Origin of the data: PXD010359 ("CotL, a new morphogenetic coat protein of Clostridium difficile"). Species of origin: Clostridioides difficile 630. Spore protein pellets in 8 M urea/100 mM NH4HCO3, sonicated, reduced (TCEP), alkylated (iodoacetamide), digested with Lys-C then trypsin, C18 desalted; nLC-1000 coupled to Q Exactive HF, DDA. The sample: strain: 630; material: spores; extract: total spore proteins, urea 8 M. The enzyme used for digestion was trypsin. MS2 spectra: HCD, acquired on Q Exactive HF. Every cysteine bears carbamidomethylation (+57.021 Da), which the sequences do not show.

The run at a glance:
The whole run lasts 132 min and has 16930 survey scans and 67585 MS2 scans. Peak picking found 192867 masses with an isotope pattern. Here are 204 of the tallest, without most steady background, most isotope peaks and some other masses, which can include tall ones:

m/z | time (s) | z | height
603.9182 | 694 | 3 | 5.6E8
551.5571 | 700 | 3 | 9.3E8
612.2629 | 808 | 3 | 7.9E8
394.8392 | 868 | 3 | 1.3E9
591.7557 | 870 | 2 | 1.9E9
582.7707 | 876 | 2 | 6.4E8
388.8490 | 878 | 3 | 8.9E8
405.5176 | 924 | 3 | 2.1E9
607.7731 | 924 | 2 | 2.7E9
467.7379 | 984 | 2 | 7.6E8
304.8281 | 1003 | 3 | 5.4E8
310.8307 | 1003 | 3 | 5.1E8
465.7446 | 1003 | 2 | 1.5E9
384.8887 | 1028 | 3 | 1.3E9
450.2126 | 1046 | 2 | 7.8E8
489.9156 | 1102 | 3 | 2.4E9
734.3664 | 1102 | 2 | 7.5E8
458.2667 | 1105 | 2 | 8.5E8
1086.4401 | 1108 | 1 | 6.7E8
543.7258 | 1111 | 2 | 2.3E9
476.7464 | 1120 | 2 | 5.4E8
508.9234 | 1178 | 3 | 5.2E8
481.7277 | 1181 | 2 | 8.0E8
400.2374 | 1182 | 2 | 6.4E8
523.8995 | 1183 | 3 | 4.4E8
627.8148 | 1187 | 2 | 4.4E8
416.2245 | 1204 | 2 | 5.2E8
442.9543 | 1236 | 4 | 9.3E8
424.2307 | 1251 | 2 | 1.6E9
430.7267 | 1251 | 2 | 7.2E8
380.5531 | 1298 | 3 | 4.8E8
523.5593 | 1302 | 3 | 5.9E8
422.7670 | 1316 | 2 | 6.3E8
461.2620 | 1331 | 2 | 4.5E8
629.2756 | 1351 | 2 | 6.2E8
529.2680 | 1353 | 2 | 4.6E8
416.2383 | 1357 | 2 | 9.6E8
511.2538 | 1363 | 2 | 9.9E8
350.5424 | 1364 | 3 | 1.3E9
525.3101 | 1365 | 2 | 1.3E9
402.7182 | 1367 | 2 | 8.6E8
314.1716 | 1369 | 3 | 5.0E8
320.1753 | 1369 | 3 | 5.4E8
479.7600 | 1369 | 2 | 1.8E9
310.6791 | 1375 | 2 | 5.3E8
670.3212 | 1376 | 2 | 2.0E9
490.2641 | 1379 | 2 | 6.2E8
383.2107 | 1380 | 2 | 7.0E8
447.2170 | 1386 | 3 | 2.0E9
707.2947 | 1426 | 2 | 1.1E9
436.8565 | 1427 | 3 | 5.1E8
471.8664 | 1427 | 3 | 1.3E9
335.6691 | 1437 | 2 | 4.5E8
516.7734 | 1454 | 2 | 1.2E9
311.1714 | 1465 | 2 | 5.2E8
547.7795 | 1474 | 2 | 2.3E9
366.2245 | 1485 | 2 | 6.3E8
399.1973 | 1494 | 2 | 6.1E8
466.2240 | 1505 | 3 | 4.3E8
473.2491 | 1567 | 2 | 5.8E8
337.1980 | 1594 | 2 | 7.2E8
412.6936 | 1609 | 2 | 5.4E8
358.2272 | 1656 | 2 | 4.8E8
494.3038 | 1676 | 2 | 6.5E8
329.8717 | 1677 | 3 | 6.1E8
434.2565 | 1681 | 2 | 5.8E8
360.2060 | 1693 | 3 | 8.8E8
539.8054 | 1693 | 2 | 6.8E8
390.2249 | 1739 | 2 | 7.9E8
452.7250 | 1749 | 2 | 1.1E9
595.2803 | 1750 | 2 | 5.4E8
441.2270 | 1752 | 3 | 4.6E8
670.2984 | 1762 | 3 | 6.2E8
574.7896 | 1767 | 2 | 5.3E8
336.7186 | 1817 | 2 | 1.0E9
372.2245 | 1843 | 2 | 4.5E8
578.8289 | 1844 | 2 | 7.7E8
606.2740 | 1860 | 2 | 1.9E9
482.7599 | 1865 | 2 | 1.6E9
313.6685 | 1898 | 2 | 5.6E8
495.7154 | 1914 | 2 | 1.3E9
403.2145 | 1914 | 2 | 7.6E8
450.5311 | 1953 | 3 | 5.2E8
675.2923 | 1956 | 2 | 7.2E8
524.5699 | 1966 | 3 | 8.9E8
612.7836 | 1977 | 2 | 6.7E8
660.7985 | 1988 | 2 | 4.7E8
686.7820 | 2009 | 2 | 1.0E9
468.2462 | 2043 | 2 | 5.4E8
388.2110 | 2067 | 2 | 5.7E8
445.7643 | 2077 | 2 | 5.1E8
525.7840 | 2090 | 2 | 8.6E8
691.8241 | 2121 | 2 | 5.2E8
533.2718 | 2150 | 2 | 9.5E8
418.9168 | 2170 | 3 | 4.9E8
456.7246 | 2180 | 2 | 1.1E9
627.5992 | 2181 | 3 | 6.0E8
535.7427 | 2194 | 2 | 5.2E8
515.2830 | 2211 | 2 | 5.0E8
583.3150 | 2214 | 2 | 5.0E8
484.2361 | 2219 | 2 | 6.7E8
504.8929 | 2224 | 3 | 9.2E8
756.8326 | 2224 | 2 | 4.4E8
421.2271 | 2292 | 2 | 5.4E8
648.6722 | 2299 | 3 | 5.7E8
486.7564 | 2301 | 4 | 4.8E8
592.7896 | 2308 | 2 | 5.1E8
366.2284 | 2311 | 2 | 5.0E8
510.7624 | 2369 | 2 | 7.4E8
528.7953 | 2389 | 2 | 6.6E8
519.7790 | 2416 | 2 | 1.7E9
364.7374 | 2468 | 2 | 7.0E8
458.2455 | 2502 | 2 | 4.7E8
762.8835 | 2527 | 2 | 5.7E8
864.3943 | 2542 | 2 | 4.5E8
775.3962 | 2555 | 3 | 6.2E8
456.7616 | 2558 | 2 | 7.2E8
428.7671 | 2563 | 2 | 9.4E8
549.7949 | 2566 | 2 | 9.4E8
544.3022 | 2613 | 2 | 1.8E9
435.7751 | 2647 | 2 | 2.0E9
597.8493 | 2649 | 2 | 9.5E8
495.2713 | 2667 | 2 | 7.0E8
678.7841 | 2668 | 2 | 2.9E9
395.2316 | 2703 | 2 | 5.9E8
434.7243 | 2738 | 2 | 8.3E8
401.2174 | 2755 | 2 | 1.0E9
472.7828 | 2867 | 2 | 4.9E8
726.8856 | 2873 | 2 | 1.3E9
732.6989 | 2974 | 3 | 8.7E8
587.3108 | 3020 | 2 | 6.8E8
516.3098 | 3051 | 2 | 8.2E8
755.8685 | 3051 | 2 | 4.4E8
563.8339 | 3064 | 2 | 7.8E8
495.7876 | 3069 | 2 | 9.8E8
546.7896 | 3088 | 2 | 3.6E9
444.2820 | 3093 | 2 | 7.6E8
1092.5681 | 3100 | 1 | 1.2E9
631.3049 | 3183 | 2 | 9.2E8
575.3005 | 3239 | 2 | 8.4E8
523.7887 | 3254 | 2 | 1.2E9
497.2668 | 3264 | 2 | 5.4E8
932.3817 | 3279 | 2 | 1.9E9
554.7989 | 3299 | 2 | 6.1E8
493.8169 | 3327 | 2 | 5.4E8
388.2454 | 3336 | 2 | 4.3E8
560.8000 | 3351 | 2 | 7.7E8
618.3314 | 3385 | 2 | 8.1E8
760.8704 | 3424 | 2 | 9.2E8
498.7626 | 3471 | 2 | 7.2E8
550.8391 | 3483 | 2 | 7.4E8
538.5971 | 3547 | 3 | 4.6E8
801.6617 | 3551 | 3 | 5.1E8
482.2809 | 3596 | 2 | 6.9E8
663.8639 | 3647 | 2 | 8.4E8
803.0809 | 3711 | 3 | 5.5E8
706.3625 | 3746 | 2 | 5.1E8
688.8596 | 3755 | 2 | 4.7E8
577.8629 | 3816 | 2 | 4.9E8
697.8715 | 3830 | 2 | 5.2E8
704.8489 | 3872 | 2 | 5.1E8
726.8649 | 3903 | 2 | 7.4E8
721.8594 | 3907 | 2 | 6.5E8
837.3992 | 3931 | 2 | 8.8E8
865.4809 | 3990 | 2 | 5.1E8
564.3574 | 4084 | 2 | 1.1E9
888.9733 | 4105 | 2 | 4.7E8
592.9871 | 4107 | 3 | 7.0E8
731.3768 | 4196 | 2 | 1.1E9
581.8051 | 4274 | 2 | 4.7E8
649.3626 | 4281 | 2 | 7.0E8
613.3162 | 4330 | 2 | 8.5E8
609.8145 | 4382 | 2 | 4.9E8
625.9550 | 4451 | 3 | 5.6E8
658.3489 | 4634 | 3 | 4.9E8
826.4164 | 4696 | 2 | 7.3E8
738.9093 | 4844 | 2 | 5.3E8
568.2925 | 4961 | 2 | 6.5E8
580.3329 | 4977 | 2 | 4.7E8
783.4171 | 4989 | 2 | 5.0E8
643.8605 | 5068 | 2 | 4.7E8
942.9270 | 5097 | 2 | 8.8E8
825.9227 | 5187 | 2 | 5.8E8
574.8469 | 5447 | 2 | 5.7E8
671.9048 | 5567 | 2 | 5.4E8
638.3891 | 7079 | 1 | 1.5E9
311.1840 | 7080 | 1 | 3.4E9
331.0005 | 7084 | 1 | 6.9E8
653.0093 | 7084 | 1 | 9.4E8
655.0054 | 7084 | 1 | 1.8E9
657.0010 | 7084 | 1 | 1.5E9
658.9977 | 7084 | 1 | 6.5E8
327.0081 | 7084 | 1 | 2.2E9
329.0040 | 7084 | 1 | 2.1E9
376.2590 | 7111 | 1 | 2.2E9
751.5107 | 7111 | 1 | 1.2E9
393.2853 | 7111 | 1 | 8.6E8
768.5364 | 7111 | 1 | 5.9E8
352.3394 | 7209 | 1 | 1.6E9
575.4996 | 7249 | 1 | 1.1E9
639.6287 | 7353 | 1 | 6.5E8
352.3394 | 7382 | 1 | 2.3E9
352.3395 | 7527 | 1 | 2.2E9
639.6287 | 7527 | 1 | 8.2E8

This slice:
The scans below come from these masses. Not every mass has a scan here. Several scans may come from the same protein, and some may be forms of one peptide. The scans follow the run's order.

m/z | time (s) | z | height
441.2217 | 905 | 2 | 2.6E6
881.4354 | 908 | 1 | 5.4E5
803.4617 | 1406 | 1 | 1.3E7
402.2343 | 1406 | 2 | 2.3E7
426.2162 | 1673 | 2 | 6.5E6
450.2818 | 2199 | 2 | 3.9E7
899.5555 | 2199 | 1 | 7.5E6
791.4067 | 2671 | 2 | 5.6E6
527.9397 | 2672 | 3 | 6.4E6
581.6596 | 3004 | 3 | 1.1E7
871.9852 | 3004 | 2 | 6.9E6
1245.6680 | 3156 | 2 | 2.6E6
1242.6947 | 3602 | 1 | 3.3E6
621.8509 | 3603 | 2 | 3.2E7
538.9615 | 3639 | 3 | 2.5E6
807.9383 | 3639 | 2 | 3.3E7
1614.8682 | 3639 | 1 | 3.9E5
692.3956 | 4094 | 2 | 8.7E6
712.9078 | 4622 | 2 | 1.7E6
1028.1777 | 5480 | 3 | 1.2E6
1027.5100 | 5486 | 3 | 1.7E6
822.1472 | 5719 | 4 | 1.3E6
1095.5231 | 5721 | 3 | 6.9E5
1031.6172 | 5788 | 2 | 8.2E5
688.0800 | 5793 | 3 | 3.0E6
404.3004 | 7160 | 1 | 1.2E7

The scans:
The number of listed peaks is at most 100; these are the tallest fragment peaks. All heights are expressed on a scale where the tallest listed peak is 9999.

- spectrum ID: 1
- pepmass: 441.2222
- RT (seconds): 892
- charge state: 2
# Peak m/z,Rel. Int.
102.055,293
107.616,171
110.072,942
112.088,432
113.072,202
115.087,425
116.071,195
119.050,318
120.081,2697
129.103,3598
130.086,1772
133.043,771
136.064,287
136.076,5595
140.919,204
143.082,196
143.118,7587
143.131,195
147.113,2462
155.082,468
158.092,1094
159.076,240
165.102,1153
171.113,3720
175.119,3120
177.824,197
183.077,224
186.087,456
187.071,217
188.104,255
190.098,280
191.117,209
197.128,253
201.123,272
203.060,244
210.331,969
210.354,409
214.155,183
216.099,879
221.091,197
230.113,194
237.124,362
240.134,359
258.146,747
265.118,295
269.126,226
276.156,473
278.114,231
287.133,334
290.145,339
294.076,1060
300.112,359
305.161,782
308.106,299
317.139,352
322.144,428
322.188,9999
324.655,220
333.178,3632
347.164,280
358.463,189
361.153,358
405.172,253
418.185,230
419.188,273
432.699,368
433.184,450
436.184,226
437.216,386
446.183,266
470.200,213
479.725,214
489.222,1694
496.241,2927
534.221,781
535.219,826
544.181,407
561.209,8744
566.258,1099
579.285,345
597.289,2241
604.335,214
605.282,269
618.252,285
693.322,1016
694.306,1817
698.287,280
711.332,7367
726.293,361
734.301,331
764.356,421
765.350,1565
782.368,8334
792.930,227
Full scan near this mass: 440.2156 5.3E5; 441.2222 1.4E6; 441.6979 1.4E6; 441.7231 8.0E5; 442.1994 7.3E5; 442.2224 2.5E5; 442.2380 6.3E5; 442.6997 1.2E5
Assignments:
147.11 y1+ +K
276.16 y2+ +E
333.18 y3+ +G
496.24 y4+ +Y
597.29 y5+ +T
711.33 y6+ +N
782.37 y7+ +A
171.11 b2+ +VA
129.10 y1-H2O+
130.09 y1-NH3+
258.15 y2-H2O+
290.15 y5-H2O++
693.32 y6-H2O+
694.31 y6-NH3+
347.16 y6-H2O++
764.36 y7-H2O+
765.35 y7-NH3+
143.12 a2+
158.09 int(AN-CO)
159.08 int(GE-CO)
186.09 int(AN)
187.07 int(GE)
188.10 int(NT-CO)
216.10 int(NT)
221.09 int(YG)
237.12 int(TY-CO)
265.12 int(TY)
269.13 int(ANT-H2O)
287.13 int(ANT)
436.18 int(NTYG)
102.06 imm E
136.08 imm Y
Plausible peptides:
1. VANTYGEK (prob. 99%)
From: Probable nitronate monooxygenase (CD630_21200, Q185Q7)

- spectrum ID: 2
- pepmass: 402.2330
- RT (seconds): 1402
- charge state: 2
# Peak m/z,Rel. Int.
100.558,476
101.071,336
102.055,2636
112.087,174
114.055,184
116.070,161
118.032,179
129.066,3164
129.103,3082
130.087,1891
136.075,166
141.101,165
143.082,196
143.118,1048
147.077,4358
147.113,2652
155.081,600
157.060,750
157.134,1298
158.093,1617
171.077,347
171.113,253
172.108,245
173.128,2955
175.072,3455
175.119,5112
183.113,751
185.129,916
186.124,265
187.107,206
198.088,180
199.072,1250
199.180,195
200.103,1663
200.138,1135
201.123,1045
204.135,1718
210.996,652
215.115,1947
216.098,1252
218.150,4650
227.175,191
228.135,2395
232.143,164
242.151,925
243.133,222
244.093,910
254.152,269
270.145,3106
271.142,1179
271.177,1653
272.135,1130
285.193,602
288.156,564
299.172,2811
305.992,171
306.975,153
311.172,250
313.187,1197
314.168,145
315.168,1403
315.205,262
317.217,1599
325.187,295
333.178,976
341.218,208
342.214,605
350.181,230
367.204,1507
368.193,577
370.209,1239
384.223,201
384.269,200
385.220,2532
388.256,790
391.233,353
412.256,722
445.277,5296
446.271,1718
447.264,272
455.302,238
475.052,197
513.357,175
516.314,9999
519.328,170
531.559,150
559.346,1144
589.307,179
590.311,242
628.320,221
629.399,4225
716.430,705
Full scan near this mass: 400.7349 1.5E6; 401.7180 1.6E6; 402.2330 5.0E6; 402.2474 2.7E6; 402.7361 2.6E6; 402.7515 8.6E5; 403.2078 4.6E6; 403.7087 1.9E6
Assignments:
147.11 y1+ +K
218.15 y2+ +A
317.22 y3+ +V
388.26 y4+ +A
445.28 y5+ +G
516.31 y6+ +A
629.40 y7+ +L
315.21 y7++
716.43 y8+ +S
175.07 b2+ +SS
288.16 b3+ +L
129.10 y1-H2O+
130.09 y1-NH3+
200.14 y2-H2O+
201.12 y2-NH3+
157.06 b2-H2O+
270.15 b3-H2O+
147.08 a2+
101.07 int(AG-CO)
129.07 int(AG)
143.12 int(AV-CO)
157.13 int(LA-CO)
171.11 int(AV)
185.13 int(LA)
200.10 int(AGA)
228.14 int(GAV)
242.15 int(LAG)
299.17 int(AGAV)
313.19 int(LAGA)
Plausible peptides:
1. SSLAGAVAK (prob. 99%)
From: Probable nitronate monooxygenase (CD630_21200, Q185Q7)

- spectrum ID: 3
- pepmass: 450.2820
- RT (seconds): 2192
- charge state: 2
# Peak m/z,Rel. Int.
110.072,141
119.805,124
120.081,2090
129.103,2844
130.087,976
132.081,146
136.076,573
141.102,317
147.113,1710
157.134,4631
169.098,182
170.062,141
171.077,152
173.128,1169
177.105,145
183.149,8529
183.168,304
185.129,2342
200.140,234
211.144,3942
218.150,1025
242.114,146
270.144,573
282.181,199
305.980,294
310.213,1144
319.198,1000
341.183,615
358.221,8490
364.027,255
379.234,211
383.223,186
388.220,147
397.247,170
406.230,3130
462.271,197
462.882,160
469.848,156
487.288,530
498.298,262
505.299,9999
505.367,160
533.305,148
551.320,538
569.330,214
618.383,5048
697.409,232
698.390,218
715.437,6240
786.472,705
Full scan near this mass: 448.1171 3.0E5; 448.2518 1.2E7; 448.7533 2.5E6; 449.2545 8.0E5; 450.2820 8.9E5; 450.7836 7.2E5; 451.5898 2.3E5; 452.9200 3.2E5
Assignments:
147.11 y1+ +K
218.15 y2+ +A
319.20 y3+ +T
406.23 y4+ +S
505.30 y5+ +V
618.38 y6+ +I
715.44 y7+ +P
358.22 y7++
786.47 y8+ +A
185.13 b2+ +IA
282.18 b3+ +P
129.10 y1-H2O+
130.09 y1-NH3+
200.14 y2-H2O+
388.22 y4-H2O+
487.29 y5-H2O+
157.13 a2+
141.10 int(AP-CO)
169.10 int(AP)
183.15 int(PI-CO)
211.14 int(PI)
310.21 int(PIV)
397.25 int(PIVS)
569.33 int(PIVSTA)
Plausible peptides:
1. IAPIVSTAK (prob. 99%)
From: Probable nitronate monooxygenase (CD630_21200, Q185Q7)

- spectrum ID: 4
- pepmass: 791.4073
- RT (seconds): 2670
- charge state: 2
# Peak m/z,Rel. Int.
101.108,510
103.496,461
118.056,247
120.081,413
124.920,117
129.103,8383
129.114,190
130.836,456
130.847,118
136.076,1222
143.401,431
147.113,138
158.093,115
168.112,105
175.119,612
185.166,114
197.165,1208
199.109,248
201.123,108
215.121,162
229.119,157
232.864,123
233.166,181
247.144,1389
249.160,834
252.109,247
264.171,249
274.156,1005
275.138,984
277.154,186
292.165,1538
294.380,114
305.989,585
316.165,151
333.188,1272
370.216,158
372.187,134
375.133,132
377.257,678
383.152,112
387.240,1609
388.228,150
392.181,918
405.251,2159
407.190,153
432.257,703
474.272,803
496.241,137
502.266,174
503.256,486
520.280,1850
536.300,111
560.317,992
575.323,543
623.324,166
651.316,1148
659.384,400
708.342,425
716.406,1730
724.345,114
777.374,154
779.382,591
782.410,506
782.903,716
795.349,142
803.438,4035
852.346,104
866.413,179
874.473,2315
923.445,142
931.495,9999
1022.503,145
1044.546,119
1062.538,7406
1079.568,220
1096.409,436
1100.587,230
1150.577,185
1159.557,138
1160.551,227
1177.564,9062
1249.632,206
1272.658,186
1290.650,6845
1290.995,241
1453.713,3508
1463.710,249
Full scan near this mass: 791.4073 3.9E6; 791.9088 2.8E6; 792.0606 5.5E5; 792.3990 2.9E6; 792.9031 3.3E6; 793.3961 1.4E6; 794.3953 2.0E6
Assignments:
175.12 y1+ +R
333.19 y3+ +GT
432.26 y4+ +V
560.32 y5+ +Q
659.38 y6+ +V
716.41 y7+ +G
803.44 y8+ +S
874.47 y9+ +A
931.50 y10+ +G
1062.54 y11+ +M
1177.56 y12+ +D
1290.65 y13+ +I
1453.71 y14+ +Y
292.17 b2+ +KY
405.25 b3+ +I
520.28 b4+ +D
651.32 b5+ +M
708.34 b6+ +G
779.38 b7+ +A
866.41 b8+ +S
923.45 b9+ +G
1022.50 b10+ +V
1249.63 b12+ +QV
158.09 y1-NH3+
316.17 y3-NH3+
1159.56 y12-H2O+
1160.55 y12-NH3+
1272.66 y13-H2O+
274.16 b2-H2O+
275.14 b2-NH3+
387.24 b3-H2O+
388.23 b3-NH3+
502.27 b4-H2O+
503.26 b4-NH3+
101.11 a1+
264.17 a2+
377.26 a3+
623.32 a5+
782.41 prec-H2O++
782.90 prec-NH3++
201.12 int(ID-CO)
229.12 int(ID)
249.16 int(YI-CO)
277.15 int(YI)
372.19 int(SGVQ)
375.13 int(DMGA)
392.18 int(YID)
129.11 imm R
136.08 imm Y
Plausible peptides:
1. KYIDMGASGVQVGTR (prob. 99%)
From: Probable nitronate monooxygenase (CD630_21200, Q185Q7)

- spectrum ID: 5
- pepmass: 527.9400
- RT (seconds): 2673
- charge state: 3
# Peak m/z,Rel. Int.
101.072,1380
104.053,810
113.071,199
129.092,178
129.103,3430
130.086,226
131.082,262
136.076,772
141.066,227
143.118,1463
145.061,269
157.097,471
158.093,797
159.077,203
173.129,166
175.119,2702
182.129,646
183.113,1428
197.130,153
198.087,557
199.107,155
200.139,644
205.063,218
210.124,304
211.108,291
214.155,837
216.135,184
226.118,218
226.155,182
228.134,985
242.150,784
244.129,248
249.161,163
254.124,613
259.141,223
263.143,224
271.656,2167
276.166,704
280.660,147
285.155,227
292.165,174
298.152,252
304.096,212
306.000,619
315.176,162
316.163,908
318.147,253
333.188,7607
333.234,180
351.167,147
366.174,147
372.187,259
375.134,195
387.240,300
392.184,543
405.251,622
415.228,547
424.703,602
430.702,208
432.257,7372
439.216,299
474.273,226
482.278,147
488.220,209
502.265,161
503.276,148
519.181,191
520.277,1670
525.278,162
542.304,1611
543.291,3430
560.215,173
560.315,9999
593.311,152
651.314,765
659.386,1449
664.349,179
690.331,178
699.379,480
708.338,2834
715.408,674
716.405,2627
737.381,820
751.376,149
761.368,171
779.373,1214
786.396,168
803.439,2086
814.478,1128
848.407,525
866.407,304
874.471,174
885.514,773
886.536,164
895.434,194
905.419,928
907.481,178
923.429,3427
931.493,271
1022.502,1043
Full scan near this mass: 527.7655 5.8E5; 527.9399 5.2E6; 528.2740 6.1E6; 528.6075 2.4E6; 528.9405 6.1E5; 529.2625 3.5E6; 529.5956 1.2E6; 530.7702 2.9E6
Same neutral mass as scan 4, at another charge and at about the same time. Recurring here: scan 4's y3+, y4+, y5+, y6+, y7+, y8+, y9+ and y10+.
Assignments:
175.12 y1+ +R
276.17 y2+ +T
333.19 y3+ +G
432.26 y4+ +V
560.32 y5+ +Q
280.66 y5++
659.39 y6+ +V
716.41 y7+ +G
803.44 y8+ +S
874.47 y9+ +A
931.49 y10+ +G
292.17 b2+ +KY
405.25 b3+ +I
520.28 b4+ +D
651.31 b5+ +M
708.34 b6+ +G
779.37 b7+ +A
866.41 b8+ +S
923.43 b9+ +G
1022.50 b10+ +V
158.09 y1-NH3+
259.14 y2-NH3+
315.18 y3-H2O+
316.16 y3-NH3+
415.23 y4-NH3+
542.30 y5-H2O+
543.29 y5-NH3+
271.66 y5-H2O++
699.38 y7-NH3+
387.24 b3-H2O+
502.27 b4-H2O+
690.33 b6-H2O+
761.37 b7-H2O+
848.41 b8-H2O+
424.70 b8-H2O++
905.42 b9-H2O+
751.38 a7+
895.43 a9+
129.10 int(GV-CO)
131.08 int(AS-CO)
141.07 int(AS-H2O)
145.06 int(SG)
157.10 int(GV)
159.08 int(AS)
200.14 int(VQ-CO)
226.12 int(SGV-H2O)
228.13 int(VQ)
244.13 int(SGV)
285.16 int(GVQ)
304.10 int(DMG)
372.19 int(SGVQ)
375.13 int(DMGA)
392.18 int(YID)
101.07 imm Q
104.05 imm M
136.08 imm Y
Plausible peptides:
1. KYIDMGASGVQVGTR (prob. 99%)
From: Probable nitronate monooxygenase (CD630_21200, Q185Q7)

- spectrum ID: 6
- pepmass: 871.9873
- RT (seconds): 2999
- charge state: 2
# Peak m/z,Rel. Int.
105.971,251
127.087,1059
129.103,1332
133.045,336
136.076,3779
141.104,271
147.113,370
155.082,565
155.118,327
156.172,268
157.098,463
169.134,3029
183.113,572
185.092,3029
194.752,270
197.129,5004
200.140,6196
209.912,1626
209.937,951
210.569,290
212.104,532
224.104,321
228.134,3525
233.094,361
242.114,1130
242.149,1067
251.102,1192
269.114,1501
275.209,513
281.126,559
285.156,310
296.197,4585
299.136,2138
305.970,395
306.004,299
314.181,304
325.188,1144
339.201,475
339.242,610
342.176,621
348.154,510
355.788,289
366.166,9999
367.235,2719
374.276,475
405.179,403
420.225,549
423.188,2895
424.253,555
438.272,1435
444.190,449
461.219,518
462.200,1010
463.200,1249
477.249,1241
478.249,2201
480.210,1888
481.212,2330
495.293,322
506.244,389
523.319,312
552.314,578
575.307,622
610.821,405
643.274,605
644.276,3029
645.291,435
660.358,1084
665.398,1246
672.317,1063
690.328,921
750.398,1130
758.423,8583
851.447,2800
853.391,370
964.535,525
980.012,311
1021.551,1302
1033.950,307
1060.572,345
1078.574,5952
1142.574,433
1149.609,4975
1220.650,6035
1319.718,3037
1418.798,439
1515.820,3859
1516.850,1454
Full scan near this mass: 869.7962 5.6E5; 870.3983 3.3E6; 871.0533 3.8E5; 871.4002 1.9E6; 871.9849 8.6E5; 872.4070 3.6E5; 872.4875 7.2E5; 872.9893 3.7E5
Assignments:
147.11 y1+ +K
275.21 y2+ +K
374.28 y3+ +V
750.40 y7+
851.45 y8+ +T
964.54 y9+ +I
1021.55 y10+ +G
1078.57 y11+ +G
1149.61 y12+ +A
575.31 y12++
1220.65 y13+ +A
610.82 y13++
1319.72 y14+ +V
660.36 y14++
1418.80 y15+ +V
1515.82 y16+ +P
758.42 y16++
228.13 b2+ +NI
325.19 b3+ +P
424.25 b4+ +V
523.32 b5+ +V
665.40 b7+ +AA
129.10 y1-H2O+
1060.57 y11-H2O+
200.14 a2+
169.13 int(PV-CO)
197.13 int(PV)
242.15 int(VAA)
296.20 int(PVV)
367.24 int(PVVA)
438.27 int(PVVAA)
495.29 int(PVVAAG)
Plausible peptides:
1. NIPVVAAGGITSSSDVKK (prob. 99%)
From: Probable nitronate monooxygenase (CD630_21200, Q185Q7)

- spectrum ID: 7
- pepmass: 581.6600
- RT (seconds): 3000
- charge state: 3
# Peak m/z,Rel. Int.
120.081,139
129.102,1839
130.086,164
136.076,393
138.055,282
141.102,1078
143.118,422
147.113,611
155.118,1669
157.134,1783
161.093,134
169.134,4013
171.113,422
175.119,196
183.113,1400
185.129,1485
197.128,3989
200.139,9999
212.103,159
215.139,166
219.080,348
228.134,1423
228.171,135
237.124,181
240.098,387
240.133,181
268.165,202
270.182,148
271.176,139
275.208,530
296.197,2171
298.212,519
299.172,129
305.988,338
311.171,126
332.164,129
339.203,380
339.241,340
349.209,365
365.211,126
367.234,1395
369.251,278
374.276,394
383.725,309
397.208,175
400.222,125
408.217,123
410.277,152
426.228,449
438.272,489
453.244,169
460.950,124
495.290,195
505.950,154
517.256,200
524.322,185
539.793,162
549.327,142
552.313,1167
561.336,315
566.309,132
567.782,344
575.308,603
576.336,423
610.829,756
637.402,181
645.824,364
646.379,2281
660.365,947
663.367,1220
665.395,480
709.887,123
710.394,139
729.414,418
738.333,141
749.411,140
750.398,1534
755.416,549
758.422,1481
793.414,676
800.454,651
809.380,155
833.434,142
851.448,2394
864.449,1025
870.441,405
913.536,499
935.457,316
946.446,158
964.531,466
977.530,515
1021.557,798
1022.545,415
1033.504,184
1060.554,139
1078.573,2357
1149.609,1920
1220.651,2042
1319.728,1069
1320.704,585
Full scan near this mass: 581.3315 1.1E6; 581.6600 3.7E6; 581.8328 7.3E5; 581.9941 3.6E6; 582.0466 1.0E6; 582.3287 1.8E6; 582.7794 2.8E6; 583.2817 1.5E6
Same neutral mass as scan 6, at another charge and at about the same time. The peaks in common include scan 6's y11+, y12+, y12++, y13+, y13++, y14+, y14++ and y16++.
Assignments:
147.11 y1+ +K
275.21 y2+ +K
374.28 y3+ +V
576.34 y5+ +SD
663.37 y6+ +S
750.40 y7+ +S
851.45 y8+ +T
426.23 y8++
964.53 y9+ +I
1021.56 y10+ +G
1078.57 y11+ +G
539.79 y11++
1149.61 y12+ +A
575.31 y12++
1220.65 y13+ +A
610.83 y13++
1319.73 y14+ +V
660.37 y14++
758.42 y16++ +PV
505.95 y16+++
228.13 b2+ +NI
665.40 b7+
129.10 y1-H2O+
130.09 y1-NH3+
833.43 y8-H2O+
1060.55 y11-H2O+
566.31 y12-H2O++
749.41 y16-H2O++
200.14 a2+
637.40 a7+
143.12 int(VA-CO)
169.13 int(PV-CO)
171.11 int(VA)
197.13 int(PV)
215.14 int(IT)
228.17 int(VK)
270.18 int(VVA)
296.20 int(PVV)
299.17 int(VAAG)
367.23 int(PVVA)
438.27 int(PVVAA)
495.29 int(PVVAAG)
Plausible peptides:
1. NIPVVAAGGITSSSDVKK (prob. 99%)
From: Probable nitronate monooxygenase (CD630_21200, Q185Q7)

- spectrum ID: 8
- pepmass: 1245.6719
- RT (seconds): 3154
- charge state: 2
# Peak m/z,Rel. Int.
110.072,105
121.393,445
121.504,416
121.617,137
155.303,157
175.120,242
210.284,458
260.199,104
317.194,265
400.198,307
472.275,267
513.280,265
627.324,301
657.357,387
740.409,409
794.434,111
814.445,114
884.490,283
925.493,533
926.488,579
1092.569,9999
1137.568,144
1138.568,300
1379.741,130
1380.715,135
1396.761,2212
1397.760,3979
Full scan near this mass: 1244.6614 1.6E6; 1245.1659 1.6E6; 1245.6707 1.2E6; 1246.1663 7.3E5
Assignments: nothing assigned
Plausible peptides: unknown

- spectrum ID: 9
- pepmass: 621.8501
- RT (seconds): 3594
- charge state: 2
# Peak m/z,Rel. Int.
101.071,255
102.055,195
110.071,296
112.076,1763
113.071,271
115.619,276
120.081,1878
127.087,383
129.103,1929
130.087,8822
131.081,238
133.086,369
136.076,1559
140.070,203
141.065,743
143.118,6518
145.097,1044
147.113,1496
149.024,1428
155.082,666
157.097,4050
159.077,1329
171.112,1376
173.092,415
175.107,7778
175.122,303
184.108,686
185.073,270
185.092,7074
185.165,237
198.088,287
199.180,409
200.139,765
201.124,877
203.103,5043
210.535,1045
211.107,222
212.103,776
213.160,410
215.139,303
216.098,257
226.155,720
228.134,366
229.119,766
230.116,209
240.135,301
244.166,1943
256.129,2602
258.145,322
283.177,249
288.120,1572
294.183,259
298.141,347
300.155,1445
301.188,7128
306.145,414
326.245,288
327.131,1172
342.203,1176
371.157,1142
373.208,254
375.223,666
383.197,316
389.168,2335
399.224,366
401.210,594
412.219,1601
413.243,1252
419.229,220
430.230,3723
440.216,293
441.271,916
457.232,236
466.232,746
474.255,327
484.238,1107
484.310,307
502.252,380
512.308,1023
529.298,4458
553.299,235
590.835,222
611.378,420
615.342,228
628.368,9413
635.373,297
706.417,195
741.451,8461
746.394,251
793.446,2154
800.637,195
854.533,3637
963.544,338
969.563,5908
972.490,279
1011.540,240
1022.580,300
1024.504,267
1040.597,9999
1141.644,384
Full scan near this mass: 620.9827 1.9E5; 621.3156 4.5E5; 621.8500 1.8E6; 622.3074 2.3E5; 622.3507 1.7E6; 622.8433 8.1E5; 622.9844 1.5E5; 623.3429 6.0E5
Assignments:
147.11 y1+ +K
244.17 y2+ +P
301.19 y3+ +G
430.23 y4+ +E
529.30 y5+ +V
628.37 y6+ +V
741.45 y7+ +I
854.53 y8+ +L
969.56 y9+ +D
1040.60 y10+ +A
1141.64 y11+ +T
203.10 b2+ +TT
389.17 b4+ +AD
502.25 b5+ +L
615.34 b6+ +I
129.10 y1-H2O+
130.09 y1-NH3+
226.16 y2-H2O+
283.18 y3-H2O+
412.22 y4-H2O+
185.09 b2-H2O+
256.13 b3-H2O+
371.16 b4-H2O+
484.24 b5-H2O+
175.11 a2+
474.26 a5+
127.09 int(GP-CO)
145.10 int(TA-CO)
155.08 int(GP)
173.09 int(TA)
185.17 int(IV-CO)
201.12 int(DL-CO)
213.16 int(IV)
229.12 int(DL)
288.12 int(TAD)
300.16 int(ADL)
326.25 int(LIV)
342.20 int(DLI)
413.24 int(ADLI)
441.27 int(DLIV)
102.06 imm E
Plausible peptides:
1. TTADLIVVEGPK (prob. 99%)
From: Probable nitronate monooxygenase (CD630_21200, Q185Q7)

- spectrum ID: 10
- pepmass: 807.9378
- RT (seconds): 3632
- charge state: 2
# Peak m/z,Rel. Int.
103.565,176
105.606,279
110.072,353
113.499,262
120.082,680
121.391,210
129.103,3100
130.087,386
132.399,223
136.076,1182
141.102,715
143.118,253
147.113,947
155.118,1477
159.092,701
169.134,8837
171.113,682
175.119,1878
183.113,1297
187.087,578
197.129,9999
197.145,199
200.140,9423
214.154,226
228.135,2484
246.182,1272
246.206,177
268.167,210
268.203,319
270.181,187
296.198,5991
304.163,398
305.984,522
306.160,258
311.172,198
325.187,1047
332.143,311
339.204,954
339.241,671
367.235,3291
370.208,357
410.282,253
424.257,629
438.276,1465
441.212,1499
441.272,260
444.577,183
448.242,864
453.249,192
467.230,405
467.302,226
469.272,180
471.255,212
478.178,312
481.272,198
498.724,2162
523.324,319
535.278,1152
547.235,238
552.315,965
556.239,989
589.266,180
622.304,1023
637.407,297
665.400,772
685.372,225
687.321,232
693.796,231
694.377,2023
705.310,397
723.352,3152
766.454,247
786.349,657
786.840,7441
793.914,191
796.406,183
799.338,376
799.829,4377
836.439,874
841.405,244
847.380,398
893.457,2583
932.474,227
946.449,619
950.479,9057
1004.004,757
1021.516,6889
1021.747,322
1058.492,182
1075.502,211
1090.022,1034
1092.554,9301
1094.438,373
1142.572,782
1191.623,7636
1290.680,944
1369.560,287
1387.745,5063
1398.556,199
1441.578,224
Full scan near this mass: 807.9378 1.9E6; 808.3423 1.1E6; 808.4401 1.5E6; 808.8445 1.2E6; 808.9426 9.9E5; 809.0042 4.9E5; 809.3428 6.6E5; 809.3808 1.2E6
Against scan 7, the neutral mass is about 128.10 Da lighter. Recurring here: that scan's b2+, b7+ and y1+. Shifted by that mass: that scan's y3+ to 246.18 (y2+ here), y5+ to 448.24 (y4+ here), y6+ to 535.28 (y5+ here), y7+ to 622.30 (y6+ here), y8+ to 723.35 (y7+ here).
Assignments:
147.11 y1+ +K
246.18 y2+ +V
448.24 y4+ +SD
535.28 y5+ +S
622.30 y6+ +S
723.35 y7+ +T
836.44 y8+ +I
893.46 y9+ +G
950.48 y10+ +G
1021.52 y11+ +A
1092.55 y12+ +A
1191.62 y13+ +V
1290.68 y14+ +V
1387.75 y15+ +P
694.38 y15++
228.14 b2+ +NI
325.19 b3+ +P
424.26 b4+ +V
523.32 b5+ +V
665.40 b7+ +AA
129.10 y1-H2O+
130.09 y1-NH3+
932.47 y10-H2O+
467.23 y10-NH3++
685.37 y15-H2O++
200.14 a2+
637.41 a7+
143.12 int(VA-CO)
169.13 int(PV-CO)
171.11 int(VA)
197.13 int(PV)
270.18 int(VVA)
296.20 int(PVV)
367.24 int(PVVA)
Plausible peptides:
1. NIPVVAAGGITSSSDVK (prob. 99%)
From: Probable nitronate monooxygenase (CD630_21200, Q185Q7)

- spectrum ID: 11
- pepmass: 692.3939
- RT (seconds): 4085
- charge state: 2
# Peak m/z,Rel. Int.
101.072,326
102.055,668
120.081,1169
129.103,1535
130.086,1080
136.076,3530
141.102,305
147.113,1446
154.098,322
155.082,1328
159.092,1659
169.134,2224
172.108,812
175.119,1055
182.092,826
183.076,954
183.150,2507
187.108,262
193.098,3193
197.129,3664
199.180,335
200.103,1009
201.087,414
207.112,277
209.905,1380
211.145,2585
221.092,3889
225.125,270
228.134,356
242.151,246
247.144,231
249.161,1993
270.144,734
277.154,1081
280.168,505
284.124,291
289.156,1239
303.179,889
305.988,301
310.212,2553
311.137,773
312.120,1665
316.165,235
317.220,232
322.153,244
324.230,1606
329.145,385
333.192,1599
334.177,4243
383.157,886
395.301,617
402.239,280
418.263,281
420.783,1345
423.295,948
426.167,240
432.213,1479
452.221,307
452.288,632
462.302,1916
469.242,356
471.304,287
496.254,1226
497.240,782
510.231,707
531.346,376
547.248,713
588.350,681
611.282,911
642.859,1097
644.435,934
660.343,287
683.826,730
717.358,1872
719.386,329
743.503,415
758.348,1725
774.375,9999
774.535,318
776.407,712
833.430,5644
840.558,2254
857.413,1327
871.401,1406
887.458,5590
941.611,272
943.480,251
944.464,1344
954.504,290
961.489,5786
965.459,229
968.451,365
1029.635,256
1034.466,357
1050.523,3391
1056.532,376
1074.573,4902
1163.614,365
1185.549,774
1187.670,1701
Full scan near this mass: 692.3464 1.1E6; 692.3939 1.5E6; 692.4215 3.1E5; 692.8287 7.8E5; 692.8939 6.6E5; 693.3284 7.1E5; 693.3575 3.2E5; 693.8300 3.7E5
Assignments:
175.12 y1+ +R
588.35 y6+
719.39 y7+ +M
776.41 y8+ +G
833.43 y9+ +G
961.49 y10+ +Q
1074.57 y11+ +I
642.86 y13++ +PI
197.13 b2+ +VP
310.21 b3+ +I
423.30 b4+ +I
943.48 y10-H2O+
944.46 y10-NH3+
169.13 a2+
395.30 a4+
324.23 int(PII)
452.29 int(PIIQ)
101.07 imm Q
Plausible peptides:
1. VPIIQGGMGVGISR (prob. 99%)
From: Probable nitronate monooxygenase (CD630_21200, Q185Q7)
Likely co-fragmented peptide: GYLYIGGIDEAGR/2 at m/z 692.35, with b2+ 221.09, y3+ 303.18, b3+ 334.18, b4+ 497.24, y5+ 547.25, y8+ 774.38, y9+ 887.46, y10+ 1050.52, y11+ 1163.61

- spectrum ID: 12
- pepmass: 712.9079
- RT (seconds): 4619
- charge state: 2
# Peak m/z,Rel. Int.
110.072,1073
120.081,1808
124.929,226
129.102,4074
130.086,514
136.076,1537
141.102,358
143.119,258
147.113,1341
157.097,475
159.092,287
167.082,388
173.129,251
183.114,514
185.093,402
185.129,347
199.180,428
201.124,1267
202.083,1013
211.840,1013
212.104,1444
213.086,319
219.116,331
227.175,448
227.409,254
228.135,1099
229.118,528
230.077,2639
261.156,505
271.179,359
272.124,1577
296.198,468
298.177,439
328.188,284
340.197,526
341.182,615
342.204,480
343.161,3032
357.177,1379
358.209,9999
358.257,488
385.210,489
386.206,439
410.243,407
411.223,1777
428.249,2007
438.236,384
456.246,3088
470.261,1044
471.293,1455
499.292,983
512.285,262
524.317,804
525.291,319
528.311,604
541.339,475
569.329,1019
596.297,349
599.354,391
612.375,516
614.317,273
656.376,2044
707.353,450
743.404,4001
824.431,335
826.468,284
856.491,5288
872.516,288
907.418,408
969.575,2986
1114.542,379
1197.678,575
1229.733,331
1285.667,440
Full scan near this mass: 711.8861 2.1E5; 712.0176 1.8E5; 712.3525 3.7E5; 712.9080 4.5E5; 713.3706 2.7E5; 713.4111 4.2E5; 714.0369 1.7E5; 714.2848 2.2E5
Assignments:
147.11 y1+ +K
261.16 y2+ +N
358.21 y3+ +P
471.29 y4+ +L
528.31 y5+ +G
599.35 y6+ +A
656.38 y7+ +G
743.40 y8+ +S
856.49 y9+ +I
969.58 y10+ +I
1197.68 y12+ +DL
228.14 b3+ +AGV
343.16 b4+ +D
456.25 b5+ +L
569.33 b6+ +I
826.47 b9+ +ISG
129.10 y1-H2O+
130.09 y1-NH3+
340.20 y3-H2O+
341.18 y3-NH3+
438.24 b5-H2O+
428.25 a5+
157.10 int(GV)
173.13 int(IS-CO)
183.11 int(IS-H2O)
199.18 int(LI-CO)
201.12 int(IS)
212.10 int(PN)
227.18 int(LI)
229.12 int(DL)
272.12 int(GVD)
328.19 int(VDL)
342.20 int(DLI)
385.21 int(GVDL)
Plausible peptides:
1. AGVDLIISGAGLPNK (prob. 99%)
From: Probable nitronate monooxygenase (CD630_21200, Q185Q7)

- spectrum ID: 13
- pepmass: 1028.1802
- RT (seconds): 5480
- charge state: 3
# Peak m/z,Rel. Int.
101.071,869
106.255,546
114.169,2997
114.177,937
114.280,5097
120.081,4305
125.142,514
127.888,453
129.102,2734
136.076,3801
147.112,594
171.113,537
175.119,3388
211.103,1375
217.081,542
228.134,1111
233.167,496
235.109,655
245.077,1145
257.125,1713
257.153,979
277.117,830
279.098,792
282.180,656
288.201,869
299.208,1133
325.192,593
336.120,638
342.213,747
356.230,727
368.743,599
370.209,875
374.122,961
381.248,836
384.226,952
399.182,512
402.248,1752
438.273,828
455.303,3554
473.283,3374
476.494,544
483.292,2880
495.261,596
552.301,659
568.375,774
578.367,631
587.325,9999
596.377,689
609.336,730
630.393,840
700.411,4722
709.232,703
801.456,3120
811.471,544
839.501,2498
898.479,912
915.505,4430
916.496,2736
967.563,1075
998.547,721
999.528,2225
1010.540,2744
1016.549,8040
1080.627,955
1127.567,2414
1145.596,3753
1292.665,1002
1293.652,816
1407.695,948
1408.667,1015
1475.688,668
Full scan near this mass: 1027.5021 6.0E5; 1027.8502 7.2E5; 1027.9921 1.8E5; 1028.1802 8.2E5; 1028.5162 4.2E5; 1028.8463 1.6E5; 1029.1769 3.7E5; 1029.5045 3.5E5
Assignments:
175.12 y1+ +R
288.20 y2+ +L
402.25 y3+ +N
473.28 y4+ +A
587.33 y5+ +N
700.41 y6+ +I
801.46 y7+ +T
915.51 y8+ +N
1016.55 y9+ +T
1145.60 y10+ +E
1292.67 y11+ +F
1407.70 y12+ +D
171.11 b2+ +LG
228.13 b3+ +G
384.23 b5+ +VG
483.29 b6+ +V
596.38 b7+ +I
839.50 b10+ +SGV
967.56 b11+ +Q
1080.63 b12+ +I
898.48 y8-NH3+
998.55 y9-H2O+
999.53 y9-NH3+
1127.57 y10-H2O+
1475.69 y28-NH3++
578.37 b7-H2O+
356.23 a5+
217.08 int(DE-CO)
245.08 int(DE)
277.12 int(FE)
279.10 int(YD)
336.12 int(GYD)
374.12 int(DEE)
101.07 imm Q
120.08 imm F
136.08 imm Y
Plausible peptides:
1. LGGVGVISGVQIGYDEEDFETNTINANLR as its M+2 isotope (prob. 99%)
From: Probable nitronate monooxygenase (CD630_21200, Q185Q7)

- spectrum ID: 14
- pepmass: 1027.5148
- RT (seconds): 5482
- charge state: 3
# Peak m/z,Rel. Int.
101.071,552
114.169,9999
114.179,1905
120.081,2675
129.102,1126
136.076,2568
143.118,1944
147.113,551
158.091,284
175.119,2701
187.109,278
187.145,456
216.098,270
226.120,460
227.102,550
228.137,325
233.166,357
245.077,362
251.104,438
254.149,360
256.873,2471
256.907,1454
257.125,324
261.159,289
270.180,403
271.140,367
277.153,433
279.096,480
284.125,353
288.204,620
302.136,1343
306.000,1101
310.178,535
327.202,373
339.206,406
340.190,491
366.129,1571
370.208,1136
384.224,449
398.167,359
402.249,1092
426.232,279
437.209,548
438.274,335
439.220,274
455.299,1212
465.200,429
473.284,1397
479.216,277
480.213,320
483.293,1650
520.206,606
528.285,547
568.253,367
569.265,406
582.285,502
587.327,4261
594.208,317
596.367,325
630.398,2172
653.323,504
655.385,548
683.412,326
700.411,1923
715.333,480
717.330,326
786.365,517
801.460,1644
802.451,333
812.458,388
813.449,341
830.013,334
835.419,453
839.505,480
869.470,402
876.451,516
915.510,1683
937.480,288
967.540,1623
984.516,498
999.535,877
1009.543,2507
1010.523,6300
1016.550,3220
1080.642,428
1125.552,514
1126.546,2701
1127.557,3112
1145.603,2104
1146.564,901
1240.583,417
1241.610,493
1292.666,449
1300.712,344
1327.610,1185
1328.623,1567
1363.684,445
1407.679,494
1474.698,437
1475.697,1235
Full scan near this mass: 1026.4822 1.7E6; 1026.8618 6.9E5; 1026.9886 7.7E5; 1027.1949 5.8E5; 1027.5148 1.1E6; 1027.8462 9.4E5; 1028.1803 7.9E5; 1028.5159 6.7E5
Assignments:
175.12 y1+ +R
288.20 y2+ +L
402.25 y3+ +N
473.28 y4+ +A
587.33 y5+ +N
700.41 y6+ +I
801.46 y7+ +T
915.51 y8+ +N
1016.55 y9+ +T
1145.60 y10+ +E
1292.67 y11+ +F
1407.68 y12+ +D
228.14 b3+ +LGG
327.20 b4+ +V
384.22 b5+ +G
483.29 b6+ +V
596.37 b7+ +I
683.41 b8+ +S
839.51 b10+ +GV
1080.64 b12+ +QI
1300.71 b14+ +GY
158.09 y1-NH3+
999.54 y9-NH3+
1475.70 y28-NH3++
143.12 a2+
455.30 a6+
270.18 int(GVI)
271.14 int(GGVG)
101.07 imm Q
120.08 imm F
136.08 imm Y
Plausible peptides:
1. LGGVGVISGVQIGYDEEDFETNTINANLR (prob. 99%)
From: Probable nitronate monooxygenase (CD630_21200, Q185Q7)
Likely co-fragmented peptide: VSDYLFSNPELAFEEYK/2 at m/z 1025.99, with y1+ 147.11, b2+ 187.11, b3+ 302.14, y2+ 310.18, y3+ 439.22, b4+ 465.20, y5+ 715.33, y6+ 786.37, y9+ 1125.55

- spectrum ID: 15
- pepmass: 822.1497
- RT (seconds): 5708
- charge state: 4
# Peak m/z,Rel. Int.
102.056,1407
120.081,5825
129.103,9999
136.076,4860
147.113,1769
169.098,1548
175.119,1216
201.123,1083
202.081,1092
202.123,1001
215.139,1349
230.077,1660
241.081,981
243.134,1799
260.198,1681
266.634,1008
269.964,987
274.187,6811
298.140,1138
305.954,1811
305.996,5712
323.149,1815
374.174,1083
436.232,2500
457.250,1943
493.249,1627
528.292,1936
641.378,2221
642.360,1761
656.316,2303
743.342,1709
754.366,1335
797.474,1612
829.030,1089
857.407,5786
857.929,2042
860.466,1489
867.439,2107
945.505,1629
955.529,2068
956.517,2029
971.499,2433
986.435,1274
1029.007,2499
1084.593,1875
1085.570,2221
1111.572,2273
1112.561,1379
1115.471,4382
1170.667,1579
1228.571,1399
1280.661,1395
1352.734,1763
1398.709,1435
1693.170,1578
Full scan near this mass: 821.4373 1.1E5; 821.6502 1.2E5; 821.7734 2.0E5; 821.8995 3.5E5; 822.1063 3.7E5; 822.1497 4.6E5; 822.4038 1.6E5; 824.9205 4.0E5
Assignments:
147.11 y1+ +K
260.20 y2+ +L
642.36 y10++
1398.71 y11+ +D
323.15 b4+
436.23 b5+ +L
493.25 b6+ +G
656.32 b7+ +Y
743.34 b8+ +S
857.41 b9+ +N
986.44 b10+ +E
1115.47 b11+ +E
1228.57 b12+ +L
129.10 y1-H2O+
860.47 y7-NH3+
102.06 imm E
120.08 imm F
136.08 imm Y
Plausible peptides:
1. AGGHLGYSNEELDNIDSIDYDKEFVEILK as its M+2 isotope (prob. 50%)
2. AGGHLGYSNEELDN(deam)IDSIDYDKEFVEILK as its M+1 isotope (prob. 35%)
The extra dalton could be deamidation or an isotope peak.
From: Probable nitronate monooxygenase (CD630_21200, Q185Q7)

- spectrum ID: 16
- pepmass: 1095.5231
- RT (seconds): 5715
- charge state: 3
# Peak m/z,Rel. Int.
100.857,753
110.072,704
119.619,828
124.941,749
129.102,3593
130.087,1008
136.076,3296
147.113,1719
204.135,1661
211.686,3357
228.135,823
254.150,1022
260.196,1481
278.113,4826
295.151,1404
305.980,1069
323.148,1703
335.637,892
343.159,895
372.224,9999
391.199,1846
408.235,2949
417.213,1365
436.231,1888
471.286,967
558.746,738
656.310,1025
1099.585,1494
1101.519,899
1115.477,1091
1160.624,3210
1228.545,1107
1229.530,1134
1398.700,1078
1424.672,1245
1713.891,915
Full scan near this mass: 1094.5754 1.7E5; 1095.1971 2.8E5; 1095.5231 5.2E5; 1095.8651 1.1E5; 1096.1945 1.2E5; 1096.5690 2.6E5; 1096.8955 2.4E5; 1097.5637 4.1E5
Assignments:
147.11 y1+ +K
260.20 y2+ +L
1398.70 y11+
1713.89 y14+ +DSI
1424.67 y24++
323.15 b4+
436.23 b5+ +L
656.31 b7+ +GY
1115.48 b11+
1228.55 b12+ +L
129.10 y1-H2O+
130.09 y1-NH3+
295.15 a4+
408.24 a5+
343.16 int(LDN)
110.07 imm H
136.08 imm Y
Plausible peptides:
1. AGGHLGYSNEELDNIDSIDYDKEFVEILK as its M+1 isotope (prob. 85%)
2. none of these (prob. 15%)
From: Probable nitronate monooxygenase (CD630_21200, Q185Q7)

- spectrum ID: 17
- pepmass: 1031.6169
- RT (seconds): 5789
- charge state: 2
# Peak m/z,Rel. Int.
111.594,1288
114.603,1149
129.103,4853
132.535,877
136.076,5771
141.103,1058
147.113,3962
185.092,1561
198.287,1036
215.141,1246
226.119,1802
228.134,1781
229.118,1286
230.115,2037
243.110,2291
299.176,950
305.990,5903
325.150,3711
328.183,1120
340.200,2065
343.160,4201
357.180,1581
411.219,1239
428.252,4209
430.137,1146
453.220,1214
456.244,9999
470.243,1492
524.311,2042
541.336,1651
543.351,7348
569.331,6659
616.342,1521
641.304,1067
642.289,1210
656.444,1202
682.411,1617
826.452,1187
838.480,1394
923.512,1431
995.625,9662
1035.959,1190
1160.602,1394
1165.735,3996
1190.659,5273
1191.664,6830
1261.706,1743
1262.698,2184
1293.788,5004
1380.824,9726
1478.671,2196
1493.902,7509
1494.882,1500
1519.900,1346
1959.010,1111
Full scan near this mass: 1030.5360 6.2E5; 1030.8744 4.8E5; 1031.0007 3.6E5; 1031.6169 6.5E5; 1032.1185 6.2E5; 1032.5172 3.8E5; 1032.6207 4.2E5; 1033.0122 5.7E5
Against scan 12, the neutral mass is about 637.42 Da heavier. Shared peaks include scan 12's b3+, b4+, b5+, b6+ and y1+. Shifted by that mass: that scan's y3+ to 995.63 (y9+ here), y5+ to 1165.74 (y11+ here), y7+ to 1293.79 (y13+ here), y8+ to 1380.82 (y14+ here), y9+ to 1493.90 (y15+ here).
Assignments:
147.11 y1+ +K
543.35 y5+
656.44 y6+ +L
995.63 y9+ +PNK
1165.74 y11+ +GL
1293.79 y13+ +GA
1380.82 y14+ +S
1493.90 y15+ +I
228.13 b3+ +AGV
343.16 b4+ +D
456.24 b5+ +L
569.33 b6+ +I
682.41 b7+ +I
1519.90 b16+
129.10 y1-H2O+
325.15 b4-H2O+
428.25 a5+
541.34 a6+
185.09 int(PS)
229.12 int(DL)
340.20 int(PNK)
Plausible peptides:
1. AGVDLIISGAGLPNKLPSLVK (prob. 99%)
From: Probable nitronate monooxygenase (CD630_21200, Q185Q7)

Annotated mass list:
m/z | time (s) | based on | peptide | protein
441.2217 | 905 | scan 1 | VANTYGEK | Probable nitronate monooxygenase (Q185Q7)
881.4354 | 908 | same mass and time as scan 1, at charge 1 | VANTYGEK | Probable nitronate monooxygenase (Q185Q7)
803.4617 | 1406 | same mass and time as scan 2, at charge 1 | SSLAGAVAK | Probable nitronate monooxygenase (Q185Q7)
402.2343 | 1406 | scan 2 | SSLAGAVAK | Probable nitronate monooxygenase (Q185Q7)
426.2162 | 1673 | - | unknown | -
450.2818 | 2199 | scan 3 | IAPIVSTAK | Probable nitronate monooxygenase (Q185Q7)
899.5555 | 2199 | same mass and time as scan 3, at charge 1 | IAPIVSTAK | Probable nitronate monooxygenase (Q185Q7)
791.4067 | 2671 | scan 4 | KYIDMGASGVQVGTR | Probable nitronate monooxygenase (Q185Q7)
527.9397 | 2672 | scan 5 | KYIDMGASGVQVGTR | Probable nitronate monooxygenase (Q185Q7)
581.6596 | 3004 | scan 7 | NIPVVAAGGITSSSDVKK | Probable nitronate monooxygenase (Q185Q7)
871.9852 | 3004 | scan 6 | NIPVVAAGGITSSSDVKK | Probable nitronate monooxygenase (Q185Q7)
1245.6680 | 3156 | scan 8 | unknown | -
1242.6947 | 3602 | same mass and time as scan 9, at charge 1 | TTADLIVVEGPK | Probable nitronate monooxygenase (Q185Q7)
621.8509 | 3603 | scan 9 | TTADLIVVEGPK | Probable nitronate monooxygenase (Q185Q7)
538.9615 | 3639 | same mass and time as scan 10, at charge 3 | NIPVVAAGGITSSSDVK | Probable nitronate monooxygenase (Q185Q7)
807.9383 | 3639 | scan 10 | NIPVVAAGGITSSSDVK | Probable nitronate monooxygenase (Q185Q7)
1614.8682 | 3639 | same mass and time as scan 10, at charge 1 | NIPVVAAGGITSSSDVK | Probable nitronate monooxygenase (Q185Q7)
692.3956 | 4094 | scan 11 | VPIIQGGMGVGISR | Probable nitronate monooxygenase (Q185Q7)
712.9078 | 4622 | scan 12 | AGVDLIISGAGLPNK | Probable nitronate monooxygenase (Q185Q7)
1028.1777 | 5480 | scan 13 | LGGVGVISGVQIGYDEEDFETNTINANLR as its M+2 isotope | Probable nitronate monooxygenase (Q185Q7)
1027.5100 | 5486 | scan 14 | LGGVGVISGVQIGYDEEDFETNTINANLR | Probable nitronate monooxygenase (Q185Q7)
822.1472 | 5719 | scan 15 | AGGHLGYSNEELDNIDSIDYDKEFVEILK as its M+2 isotope (uncertain) | Probable nitronate monooxygenase (Q185Q7)
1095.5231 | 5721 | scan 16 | AGGHLGYSNEELDNIDSIDYDKEFVEILK as its M+1 isotope | Probable nitronate monooxygenase (Q185Q7)
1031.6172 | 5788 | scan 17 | AGVDLIISGAGLPNKLPSLVK | Probable nitronate monooxygenase (Q185Q7)
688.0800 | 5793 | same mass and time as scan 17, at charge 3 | AGVDLIISGAGLPNKLPSLVK | Probable nitronate monooxygenase (Q185Q7)
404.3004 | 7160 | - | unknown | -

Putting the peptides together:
- Scans 1, 2, 3, 4, 5, 6, 7, 9, 10, 11, 12, 13, 14, 15, 16 and 17: 12 peptides of Probable nitronate monooxygenase (CD630_21200, Q185Q7). These scans cover residues 14-65, 104-124, 130-138, 153-201 and 205-236 of its 352 residues.